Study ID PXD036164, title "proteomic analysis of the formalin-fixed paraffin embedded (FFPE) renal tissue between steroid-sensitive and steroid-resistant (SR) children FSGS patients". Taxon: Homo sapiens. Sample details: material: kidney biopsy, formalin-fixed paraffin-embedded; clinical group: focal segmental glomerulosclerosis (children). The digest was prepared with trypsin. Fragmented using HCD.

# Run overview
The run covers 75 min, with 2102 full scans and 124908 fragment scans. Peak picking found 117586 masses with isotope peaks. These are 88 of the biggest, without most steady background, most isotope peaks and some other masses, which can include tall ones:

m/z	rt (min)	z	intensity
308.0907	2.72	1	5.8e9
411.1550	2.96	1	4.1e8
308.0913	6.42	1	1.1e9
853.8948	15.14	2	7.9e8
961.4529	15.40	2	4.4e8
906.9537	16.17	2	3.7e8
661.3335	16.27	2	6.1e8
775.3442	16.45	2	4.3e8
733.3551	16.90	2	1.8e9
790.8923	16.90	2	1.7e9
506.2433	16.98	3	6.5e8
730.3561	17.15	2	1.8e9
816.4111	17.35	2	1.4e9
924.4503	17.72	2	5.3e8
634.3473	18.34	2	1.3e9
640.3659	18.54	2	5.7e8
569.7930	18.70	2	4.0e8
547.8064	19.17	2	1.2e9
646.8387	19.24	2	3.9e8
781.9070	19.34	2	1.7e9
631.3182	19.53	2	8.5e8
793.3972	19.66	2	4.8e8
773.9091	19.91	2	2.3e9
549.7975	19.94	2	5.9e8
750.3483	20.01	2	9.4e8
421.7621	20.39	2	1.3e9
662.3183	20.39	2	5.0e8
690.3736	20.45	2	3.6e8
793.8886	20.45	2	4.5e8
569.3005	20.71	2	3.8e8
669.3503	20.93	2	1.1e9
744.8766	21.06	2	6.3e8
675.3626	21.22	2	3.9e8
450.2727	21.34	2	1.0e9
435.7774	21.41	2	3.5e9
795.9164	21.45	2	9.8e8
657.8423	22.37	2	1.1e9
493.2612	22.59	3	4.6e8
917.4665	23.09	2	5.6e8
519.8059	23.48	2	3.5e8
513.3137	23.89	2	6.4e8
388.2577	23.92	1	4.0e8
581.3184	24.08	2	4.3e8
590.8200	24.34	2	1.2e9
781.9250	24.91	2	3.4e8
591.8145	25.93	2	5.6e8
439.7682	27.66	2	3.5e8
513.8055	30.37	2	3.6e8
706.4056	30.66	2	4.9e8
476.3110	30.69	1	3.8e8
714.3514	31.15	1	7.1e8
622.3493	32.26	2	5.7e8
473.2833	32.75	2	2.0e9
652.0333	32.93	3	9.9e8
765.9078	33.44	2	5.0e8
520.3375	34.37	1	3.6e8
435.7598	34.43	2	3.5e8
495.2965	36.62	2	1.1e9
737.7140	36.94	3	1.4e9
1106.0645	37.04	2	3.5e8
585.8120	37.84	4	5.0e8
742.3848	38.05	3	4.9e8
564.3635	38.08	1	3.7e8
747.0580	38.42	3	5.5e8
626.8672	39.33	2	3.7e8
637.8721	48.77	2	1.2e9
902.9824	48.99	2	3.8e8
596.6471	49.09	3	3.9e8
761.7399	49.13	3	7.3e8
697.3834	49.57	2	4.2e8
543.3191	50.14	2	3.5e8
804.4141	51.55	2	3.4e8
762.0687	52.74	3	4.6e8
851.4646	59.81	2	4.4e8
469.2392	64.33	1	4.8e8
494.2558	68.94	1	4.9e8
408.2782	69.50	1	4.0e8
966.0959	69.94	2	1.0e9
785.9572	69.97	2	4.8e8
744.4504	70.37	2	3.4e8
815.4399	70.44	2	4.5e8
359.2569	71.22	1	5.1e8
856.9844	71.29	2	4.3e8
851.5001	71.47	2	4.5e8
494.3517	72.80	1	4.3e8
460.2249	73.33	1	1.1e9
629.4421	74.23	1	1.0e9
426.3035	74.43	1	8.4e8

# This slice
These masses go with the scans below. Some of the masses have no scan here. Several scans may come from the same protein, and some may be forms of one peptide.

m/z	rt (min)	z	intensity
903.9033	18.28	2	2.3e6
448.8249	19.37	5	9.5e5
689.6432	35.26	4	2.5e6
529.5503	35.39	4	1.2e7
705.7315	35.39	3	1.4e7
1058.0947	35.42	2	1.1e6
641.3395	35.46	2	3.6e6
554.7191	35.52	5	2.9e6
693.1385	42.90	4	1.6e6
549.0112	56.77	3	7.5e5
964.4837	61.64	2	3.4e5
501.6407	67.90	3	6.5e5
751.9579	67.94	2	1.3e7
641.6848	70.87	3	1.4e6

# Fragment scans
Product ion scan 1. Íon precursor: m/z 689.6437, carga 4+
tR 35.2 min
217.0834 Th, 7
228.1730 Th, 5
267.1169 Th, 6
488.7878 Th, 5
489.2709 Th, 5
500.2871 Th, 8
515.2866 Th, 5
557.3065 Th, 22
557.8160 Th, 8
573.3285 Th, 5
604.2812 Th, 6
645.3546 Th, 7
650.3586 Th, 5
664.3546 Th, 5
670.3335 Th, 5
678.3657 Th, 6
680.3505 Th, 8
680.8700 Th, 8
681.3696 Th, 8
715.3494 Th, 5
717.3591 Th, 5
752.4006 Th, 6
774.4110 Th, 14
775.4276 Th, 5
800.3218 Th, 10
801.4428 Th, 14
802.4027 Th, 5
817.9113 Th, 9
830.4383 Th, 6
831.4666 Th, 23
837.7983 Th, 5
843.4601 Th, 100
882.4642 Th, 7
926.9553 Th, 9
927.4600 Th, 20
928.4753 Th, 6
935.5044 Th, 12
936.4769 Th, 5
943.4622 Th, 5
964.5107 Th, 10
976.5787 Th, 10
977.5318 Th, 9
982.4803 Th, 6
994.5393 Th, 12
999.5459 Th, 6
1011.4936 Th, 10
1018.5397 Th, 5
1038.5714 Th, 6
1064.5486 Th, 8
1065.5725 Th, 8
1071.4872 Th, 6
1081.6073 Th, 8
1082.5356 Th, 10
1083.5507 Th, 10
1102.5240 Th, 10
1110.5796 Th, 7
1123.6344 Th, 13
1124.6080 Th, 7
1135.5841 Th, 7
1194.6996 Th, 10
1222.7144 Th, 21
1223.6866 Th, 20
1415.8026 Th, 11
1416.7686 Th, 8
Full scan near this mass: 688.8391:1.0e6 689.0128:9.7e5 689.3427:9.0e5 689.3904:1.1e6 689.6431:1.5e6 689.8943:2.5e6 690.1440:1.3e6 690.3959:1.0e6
Peak identities: 843.4601 y(23)+++, 557.3065 y(10)++, 817.9113 y(15)++, 500.2871 y(9)++, 999.5459 y(9), 228.1730 b(2), 664.3546 y(12)++
What it could be:
- VKPIRPIGIFSGYVDNPDK(+14.02)TAANIR (less likely)
- VKPIRPIGIFSGYVDNPD(+14.02)KTAANIR (less likely)
Same sequence; the site is what is uncertain.

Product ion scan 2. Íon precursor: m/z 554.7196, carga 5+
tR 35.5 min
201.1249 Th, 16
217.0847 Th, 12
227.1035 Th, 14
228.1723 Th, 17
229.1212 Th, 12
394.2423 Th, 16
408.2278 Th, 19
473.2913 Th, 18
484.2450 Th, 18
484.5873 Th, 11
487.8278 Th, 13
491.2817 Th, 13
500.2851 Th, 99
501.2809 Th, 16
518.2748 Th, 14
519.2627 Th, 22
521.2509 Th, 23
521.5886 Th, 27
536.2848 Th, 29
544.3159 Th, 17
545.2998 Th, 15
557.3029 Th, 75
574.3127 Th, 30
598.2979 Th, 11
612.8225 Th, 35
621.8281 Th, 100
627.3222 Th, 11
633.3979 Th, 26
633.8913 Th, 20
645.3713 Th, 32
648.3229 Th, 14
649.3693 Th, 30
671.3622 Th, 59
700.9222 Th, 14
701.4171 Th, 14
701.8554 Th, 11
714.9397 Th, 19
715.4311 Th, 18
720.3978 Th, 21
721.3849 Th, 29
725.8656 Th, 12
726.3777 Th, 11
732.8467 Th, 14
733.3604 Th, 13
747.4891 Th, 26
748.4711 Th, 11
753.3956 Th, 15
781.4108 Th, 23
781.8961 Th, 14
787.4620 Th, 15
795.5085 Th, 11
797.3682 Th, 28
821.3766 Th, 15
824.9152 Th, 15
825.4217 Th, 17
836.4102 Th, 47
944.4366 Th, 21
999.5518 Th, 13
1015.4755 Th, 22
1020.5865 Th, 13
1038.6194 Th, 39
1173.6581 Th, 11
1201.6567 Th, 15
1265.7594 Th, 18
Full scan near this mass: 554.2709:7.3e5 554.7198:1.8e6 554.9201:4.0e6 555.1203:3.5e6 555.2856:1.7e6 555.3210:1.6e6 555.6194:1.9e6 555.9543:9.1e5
Peak identities: nothing assigned
What it could be: unassigned

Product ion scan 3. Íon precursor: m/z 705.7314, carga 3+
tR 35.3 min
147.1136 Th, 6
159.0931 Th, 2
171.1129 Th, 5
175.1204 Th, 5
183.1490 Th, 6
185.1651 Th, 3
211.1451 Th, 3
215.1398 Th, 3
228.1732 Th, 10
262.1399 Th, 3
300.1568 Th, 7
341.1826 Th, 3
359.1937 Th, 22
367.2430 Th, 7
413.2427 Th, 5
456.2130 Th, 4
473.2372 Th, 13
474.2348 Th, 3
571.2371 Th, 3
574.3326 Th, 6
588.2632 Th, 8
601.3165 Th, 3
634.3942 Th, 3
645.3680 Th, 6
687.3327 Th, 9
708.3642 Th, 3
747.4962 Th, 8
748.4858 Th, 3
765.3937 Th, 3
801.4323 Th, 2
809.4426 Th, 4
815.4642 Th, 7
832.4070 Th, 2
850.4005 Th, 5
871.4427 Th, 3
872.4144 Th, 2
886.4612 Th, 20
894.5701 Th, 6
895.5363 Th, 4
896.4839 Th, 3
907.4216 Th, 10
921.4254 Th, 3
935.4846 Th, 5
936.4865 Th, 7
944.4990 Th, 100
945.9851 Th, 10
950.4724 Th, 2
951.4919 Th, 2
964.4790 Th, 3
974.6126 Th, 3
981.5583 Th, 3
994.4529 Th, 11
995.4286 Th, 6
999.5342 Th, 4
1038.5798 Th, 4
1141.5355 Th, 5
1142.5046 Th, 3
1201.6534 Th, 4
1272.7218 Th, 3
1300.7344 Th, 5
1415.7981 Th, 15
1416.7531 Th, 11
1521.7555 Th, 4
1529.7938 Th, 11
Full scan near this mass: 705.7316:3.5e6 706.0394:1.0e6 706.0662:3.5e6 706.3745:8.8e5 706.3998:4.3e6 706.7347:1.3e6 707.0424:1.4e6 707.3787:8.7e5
Peak identities: 944.4990 y(17)++, 359.1937 y(3), 473.2372 y(4), 994.4529 y(9), 228.1732 b(2), 907.4216 y(8), 687.3327 y(6), 588.2632 y(5), 147.1136 y(1), 1141.5355 y(10), 935.4846 y(17)-H2O++, 171.1129 int. IG, 850.4005 y(7), 999.5342 y(18)-H2O++, 1521.7555 y(14), 456.2130 y(4)-NH3, 571.2371 y(5)-NH3, 262.1399 y(2), 211.1451 b(2)-NH3, 341.1826 y(3)-H2O
What it could be:
- VKPIRPIGIFSGYVDNPDK (almost certain)

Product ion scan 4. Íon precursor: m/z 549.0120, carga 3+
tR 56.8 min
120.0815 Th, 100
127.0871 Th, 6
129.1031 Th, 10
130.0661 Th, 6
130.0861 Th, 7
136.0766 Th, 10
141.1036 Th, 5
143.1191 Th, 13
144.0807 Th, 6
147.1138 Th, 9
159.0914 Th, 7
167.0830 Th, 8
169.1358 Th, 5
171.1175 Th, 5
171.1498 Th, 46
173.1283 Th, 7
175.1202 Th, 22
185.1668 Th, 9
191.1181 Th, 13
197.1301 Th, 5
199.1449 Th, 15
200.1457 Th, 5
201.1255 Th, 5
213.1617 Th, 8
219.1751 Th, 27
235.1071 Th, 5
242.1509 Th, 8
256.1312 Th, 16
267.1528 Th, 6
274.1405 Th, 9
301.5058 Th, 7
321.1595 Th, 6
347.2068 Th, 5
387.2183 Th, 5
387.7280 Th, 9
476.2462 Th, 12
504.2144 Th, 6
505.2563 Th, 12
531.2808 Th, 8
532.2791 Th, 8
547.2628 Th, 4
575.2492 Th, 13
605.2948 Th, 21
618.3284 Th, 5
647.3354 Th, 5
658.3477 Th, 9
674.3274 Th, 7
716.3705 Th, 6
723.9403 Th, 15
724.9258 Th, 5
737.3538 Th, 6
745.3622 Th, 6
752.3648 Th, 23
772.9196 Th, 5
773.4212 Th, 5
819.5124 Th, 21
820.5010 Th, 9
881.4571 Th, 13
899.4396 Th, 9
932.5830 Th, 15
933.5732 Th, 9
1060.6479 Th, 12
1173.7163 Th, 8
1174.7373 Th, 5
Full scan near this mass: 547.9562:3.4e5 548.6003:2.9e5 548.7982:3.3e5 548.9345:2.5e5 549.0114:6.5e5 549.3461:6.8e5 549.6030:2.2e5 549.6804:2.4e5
Peak identities: 120.0815 imm. F, 171.1498 a(2), 819.5124 y(7), 256.1312 int. VSS-H2O, 723.9403 y(13)++, 932.5830 y(8), 199.1449 b(2), 1060.6479 y(9), 129.1031 y(1)-H2O, 274.1405 int. VSS, 147.1138 y(1), 130.0861 y(1)-NH3, 200.1457 b(2) isotope
What it could be:
- VVSSVLQLGNIVFK(+14.02)K (less likely)

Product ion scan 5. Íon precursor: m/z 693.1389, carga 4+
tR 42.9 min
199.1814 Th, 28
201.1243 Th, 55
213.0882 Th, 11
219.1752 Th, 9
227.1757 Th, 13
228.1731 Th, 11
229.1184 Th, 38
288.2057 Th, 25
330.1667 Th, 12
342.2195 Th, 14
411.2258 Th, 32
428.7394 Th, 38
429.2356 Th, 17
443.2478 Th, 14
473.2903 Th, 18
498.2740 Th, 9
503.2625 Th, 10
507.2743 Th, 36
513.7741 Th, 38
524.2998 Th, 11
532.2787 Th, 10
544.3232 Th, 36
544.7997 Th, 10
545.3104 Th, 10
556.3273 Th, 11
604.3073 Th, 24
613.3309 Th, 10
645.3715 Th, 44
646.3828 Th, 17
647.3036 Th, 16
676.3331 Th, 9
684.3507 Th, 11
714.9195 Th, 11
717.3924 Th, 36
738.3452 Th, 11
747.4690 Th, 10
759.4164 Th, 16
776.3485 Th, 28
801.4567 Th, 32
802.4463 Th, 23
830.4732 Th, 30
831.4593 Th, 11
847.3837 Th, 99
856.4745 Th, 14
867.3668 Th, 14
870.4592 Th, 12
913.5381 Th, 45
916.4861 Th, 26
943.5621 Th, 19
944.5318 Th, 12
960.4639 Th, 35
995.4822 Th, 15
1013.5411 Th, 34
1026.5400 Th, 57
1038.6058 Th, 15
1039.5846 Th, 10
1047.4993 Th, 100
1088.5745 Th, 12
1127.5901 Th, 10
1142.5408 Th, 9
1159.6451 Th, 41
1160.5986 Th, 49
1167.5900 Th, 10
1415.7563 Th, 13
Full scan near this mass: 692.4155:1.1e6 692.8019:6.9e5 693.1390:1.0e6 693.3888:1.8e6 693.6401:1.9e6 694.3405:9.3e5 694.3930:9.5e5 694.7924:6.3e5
Peak identities: 645.3715 y(6), 507.2743 y(9)++, 544.3232 y(5), 1013.5411 y(9), 801.4567 y(7), 916.4861 y(8), 288.2057 y(2), 473.2903 y(4), 1088.5745 y(20)++, 228.1731 b(2), 714.9195 b(13)++, 1127.5901 y(10), 498.2740 y(9)-H2O++
What it could be:
- VKPIRPIGIFSGYVDNPDK(+27.99)TAANIR (about even)

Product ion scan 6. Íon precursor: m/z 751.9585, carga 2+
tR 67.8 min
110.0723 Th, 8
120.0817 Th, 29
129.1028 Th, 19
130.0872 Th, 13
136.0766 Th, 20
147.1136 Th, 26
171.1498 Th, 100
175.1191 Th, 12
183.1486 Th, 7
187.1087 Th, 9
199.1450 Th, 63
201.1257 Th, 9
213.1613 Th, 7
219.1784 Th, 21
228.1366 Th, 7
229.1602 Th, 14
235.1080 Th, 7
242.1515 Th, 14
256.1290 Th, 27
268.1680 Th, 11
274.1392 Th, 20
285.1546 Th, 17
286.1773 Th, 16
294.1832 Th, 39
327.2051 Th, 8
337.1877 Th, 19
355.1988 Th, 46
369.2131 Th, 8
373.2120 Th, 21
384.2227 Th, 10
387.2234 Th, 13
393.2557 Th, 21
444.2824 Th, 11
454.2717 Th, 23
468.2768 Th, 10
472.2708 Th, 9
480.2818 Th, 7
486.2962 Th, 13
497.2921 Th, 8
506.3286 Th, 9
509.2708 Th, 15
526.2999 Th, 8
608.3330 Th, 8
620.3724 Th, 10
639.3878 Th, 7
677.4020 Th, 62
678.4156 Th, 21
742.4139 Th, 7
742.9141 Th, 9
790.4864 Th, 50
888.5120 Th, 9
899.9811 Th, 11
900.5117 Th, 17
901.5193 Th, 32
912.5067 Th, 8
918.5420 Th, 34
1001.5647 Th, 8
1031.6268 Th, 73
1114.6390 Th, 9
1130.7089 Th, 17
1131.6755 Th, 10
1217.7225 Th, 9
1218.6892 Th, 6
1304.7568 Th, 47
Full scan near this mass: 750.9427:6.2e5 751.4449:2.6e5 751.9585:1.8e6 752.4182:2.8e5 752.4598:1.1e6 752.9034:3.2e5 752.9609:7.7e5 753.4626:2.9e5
Peak identities: 171.1498 a(2), 1031.6268 y(9), 199.1450 b(2), 677.4020 y(6), 790.4864 y(7), 1304.7568 y(12), 355.1988 b(4)-H2O, 294.1832 y(2), 918.5420 y(8), 901.5193 y(8)-NH3, 120.0817 imm. F, 256.1290 int. VSS-H2O, 147.1136 y(1), 454.2717 b(5)-H2O, 393.2557 y(3), 373.2120 b(4), 274.1392 int. VSS, 129.1028 y(1)-H2O, 1130.7089 y(10), 285.1546 int. LGN, 286.1773 b(3), 242.1515 int. LQ, 387.2234 int. SSVL, 130.0872 y(1)-NH3, 444.2824 a(5), 268.1680 b(3)-H2O, 620.3724 y(5), 384.2227 int. GNIV, 187.1087 int. VS, 472.2708 b(5), 506.3286 y(4), 1217.7225 y(11), 327.2051 int. NIV, 213.1613 int. VL, 228.1366 int. NI
What it could be:
- VVSSVLQLGNIVFK (almost certain)

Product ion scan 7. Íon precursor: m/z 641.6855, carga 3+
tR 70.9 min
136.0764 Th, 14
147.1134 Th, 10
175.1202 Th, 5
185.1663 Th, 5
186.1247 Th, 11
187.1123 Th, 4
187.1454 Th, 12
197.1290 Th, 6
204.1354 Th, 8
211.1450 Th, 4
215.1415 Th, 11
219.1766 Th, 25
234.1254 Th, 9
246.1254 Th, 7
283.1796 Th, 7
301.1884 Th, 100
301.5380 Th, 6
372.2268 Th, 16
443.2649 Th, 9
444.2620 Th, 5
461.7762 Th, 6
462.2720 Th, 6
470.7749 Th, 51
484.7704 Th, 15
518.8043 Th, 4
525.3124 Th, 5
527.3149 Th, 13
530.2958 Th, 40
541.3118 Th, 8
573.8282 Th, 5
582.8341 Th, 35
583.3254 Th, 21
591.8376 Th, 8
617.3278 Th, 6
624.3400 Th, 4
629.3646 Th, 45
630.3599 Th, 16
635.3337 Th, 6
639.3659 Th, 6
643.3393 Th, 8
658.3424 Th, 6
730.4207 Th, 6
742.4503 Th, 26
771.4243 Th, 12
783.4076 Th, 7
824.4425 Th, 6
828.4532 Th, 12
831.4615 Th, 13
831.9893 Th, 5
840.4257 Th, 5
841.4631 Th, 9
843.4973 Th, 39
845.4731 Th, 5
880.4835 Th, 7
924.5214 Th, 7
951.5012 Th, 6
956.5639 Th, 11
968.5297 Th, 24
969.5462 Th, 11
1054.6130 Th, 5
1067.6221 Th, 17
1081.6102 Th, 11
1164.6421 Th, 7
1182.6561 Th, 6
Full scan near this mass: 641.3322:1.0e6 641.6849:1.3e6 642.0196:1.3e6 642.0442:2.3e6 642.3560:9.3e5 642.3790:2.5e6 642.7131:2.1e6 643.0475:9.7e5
Peak identities: 968.5297 b(8), 484.7704 b(8)++, 136.0764 imm. Y, 186.1247 y(2)-H2O, 1081.6102 b(9), 147.1134 y(1), 541.3118 b(9)++, 204.1354 y(2), 951.5012 b(8)-NH3, 635.3337 parent-NH3+++, 840.4257 b(7), 187.1123 y(2)-NH3, 624.3400 b(5)
What it could be:
- HLPIYSEKIVDMYKGK picked at isotope +2 (less likely)

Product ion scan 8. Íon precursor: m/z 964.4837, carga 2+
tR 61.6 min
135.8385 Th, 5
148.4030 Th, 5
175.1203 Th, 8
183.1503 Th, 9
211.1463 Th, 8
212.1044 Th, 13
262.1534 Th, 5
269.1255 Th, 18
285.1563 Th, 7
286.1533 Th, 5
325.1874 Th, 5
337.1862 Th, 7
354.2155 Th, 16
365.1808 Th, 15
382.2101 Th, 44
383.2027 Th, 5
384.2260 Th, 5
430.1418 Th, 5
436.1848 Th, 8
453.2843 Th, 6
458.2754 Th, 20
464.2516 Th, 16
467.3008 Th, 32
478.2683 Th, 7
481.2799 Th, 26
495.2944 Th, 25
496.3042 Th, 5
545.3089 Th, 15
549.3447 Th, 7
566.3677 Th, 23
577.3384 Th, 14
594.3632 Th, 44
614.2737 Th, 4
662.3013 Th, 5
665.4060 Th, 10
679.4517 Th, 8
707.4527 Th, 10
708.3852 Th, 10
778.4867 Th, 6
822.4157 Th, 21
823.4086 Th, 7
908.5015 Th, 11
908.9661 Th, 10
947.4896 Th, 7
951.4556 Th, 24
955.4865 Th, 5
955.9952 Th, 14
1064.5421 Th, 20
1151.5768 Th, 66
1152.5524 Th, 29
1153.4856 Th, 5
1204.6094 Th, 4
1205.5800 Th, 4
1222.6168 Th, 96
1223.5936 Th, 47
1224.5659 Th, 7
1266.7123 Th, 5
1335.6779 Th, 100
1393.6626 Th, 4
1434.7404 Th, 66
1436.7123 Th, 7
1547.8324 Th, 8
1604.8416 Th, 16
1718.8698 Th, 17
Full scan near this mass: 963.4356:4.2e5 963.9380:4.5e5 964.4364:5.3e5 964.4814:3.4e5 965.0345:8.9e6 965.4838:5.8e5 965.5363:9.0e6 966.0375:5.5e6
Peak identities: 955.4865 parent-H2O++
What it could be:
- HAQAVEELTEQLEQFK(+27.99) (about even)
- GVGAAVM(+15.99)RYNTVTGSWSR (less likely)

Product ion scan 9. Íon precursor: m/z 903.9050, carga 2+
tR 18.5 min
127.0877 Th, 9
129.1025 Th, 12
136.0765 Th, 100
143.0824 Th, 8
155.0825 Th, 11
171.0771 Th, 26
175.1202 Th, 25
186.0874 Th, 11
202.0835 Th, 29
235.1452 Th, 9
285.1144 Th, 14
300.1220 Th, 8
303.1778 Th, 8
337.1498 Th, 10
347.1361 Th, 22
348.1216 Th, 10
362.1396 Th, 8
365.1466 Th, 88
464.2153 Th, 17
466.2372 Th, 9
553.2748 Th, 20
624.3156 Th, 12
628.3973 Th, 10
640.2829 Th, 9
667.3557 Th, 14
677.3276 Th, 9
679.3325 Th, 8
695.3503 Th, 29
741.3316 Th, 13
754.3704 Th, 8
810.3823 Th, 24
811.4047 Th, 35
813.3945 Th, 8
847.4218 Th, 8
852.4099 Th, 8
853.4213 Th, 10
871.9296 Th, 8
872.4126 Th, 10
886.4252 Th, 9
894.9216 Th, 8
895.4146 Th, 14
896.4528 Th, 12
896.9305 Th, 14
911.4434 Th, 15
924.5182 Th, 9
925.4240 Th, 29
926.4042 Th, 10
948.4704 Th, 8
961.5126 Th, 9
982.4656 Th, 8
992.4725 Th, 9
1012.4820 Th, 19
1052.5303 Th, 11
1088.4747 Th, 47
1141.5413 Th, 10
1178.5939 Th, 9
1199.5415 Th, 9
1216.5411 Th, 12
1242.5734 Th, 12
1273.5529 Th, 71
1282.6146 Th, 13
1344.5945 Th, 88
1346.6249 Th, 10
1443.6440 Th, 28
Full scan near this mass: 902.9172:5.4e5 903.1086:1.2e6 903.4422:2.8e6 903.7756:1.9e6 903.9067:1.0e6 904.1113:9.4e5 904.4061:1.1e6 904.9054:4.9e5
Peak identities: 136.0765 imm. Y, 1012.4820 y(9), 911.4434 y(8), 741.3316 y(6), 129.1025 y(1)-H2O, 1242.5734 y(11), 1141.5413 y(10), 640.2829 y(5), 362.1396 b(3)-H2O
What it could be:
- ESYGQTETGLTC(+57.02)M(+15.99)VSK (highly likely)

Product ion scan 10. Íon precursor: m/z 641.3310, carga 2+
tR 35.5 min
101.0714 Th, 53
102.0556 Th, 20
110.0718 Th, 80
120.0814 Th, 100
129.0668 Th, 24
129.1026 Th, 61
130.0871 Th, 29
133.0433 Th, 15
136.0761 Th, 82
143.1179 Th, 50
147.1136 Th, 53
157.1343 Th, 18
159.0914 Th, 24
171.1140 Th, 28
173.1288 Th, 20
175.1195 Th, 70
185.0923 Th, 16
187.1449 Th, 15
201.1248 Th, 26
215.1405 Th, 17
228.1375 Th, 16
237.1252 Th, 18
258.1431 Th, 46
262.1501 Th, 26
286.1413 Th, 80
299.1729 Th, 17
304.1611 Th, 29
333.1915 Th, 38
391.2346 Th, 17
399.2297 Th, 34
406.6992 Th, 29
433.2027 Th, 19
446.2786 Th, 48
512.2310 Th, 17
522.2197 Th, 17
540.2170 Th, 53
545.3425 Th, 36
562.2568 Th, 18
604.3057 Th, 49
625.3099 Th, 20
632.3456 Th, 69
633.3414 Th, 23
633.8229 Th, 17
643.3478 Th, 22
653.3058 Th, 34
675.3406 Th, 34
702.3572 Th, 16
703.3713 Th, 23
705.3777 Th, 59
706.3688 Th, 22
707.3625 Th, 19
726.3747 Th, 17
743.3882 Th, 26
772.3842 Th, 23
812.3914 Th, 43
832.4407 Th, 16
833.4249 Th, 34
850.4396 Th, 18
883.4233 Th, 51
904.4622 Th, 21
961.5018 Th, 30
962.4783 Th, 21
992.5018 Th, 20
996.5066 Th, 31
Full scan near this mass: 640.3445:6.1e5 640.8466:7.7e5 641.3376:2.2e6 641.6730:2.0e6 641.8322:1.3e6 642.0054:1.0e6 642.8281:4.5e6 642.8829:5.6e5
Peak identities: 110.0718 imm. H, 286.1413 b(3), 175.1195 y(1), 883.4233 y(7), 258.1431 a(3), 812.3914 y(6), 399.2297 b(4), 675.3406 y(5), 996.5066 y(8), 304.1611 y(2), 406.6992 y(6)++, 102.0556 a(1), 433.2027 y(3), 562.2568 y(4)
What it could be:
- (+27.99)-TGVLAHLEEER (more likely than not)

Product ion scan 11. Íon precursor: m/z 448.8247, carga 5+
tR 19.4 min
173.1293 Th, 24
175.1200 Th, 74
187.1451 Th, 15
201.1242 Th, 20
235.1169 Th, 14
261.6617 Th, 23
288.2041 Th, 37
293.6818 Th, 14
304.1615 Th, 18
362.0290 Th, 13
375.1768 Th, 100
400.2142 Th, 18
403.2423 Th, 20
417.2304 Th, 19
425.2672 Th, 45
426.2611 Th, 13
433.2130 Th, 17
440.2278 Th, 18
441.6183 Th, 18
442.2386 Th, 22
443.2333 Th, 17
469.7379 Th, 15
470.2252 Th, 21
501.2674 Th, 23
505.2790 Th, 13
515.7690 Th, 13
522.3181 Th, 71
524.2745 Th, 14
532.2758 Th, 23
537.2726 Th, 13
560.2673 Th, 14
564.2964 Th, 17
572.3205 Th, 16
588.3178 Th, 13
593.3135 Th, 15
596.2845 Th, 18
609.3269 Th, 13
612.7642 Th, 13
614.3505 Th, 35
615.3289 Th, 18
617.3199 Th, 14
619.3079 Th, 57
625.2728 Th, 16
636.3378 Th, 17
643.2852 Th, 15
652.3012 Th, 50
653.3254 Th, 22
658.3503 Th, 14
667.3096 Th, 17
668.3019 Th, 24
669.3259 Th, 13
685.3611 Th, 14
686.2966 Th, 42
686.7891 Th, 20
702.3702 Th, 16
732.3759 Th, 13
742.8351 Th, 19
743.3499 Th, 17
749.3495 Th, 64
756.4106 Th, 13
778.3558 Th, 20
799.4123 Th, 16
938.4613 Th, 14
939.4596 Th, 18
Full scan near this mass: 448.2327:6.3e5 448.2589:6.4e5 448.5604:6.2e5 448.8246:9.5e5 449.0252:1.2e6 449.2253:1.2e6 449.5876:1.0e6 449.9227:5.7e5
Peak identities: 175.1200 y(1), 522.3181 y(4), 425.2672 y(3), 686.2966 b(11)++, 288.2041 y(2), 261.6617 y(4)++, 778.3558 b(13)++, 742.8351 b(12)++, 564.2964 y(9)-H2O++, 612.7642 b(10)++, 756.4106 y(6)
What it could be:
- (+27.99)-SHHGEHERPEFIAYPHLR (less likely)

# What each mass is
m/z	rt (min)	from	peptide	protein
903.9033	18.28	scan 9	ESYGQTETGLTC(+57.02)M(+15.99)VSK	ACSM2A
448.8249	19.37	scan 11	(+27.99)-SHHGEHERPEFIAYPHLR (only a guess)	COX6A1, if the peptide is right
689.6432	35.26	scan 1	VKPIRPIGIFSGYVDNPDK(+14.02)TAANIR (only a guess)	ACSM2A, if the peptide is right
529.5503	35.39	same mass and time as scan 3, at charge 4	VKPIRPIGIFSGYVDNPDK	ACSM2A
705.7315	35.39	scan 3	VKPIRPIGIFSGYVDNPDK	ACSM2A
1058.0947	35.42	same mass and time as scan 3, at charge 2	VKPIRPIGIFSGYVDNPDK	ACSM2A
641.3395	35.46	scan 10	(+27.99)-TGVLAHLEEER (uncertain)	MYH11, if the peptide is right
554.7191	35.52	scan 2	unassigned	-
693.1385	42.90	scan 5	VKPIRPIGIFSGYVDNPDK(+27.99)TAANIR (only a guess)	ACSM2A, if the peptide is right
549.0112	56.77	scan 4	VVSSVLQLGNIVFK(+14.02)K (only a guess)	MYH11, if the peptide is right
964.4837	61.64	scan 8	HAQAVEELTEQLEQFK(+27.99) (only a guess)	MYH11, if the peptide is right
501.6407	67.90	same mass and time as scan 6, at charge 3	VVSSVLQLGNIVFK	MYH11
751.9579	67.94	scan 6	VVSSVLQLGNIVFK	MYH11
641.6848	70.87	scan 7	HLPIYSEKIVDMYKGK picked at isotope +2 (only a guess)	MYH11, if the peptide is right

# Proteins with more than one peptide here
- Scans 3 and 9: 2 peptides of Acyl-coenzyme A synthetase ACSM2A, mitochondrial (ACSM2A, Q08AH3). These scans cover residues 359-374 and 414-432 of its 577 residues. Scans 1 and 5 may belong here too.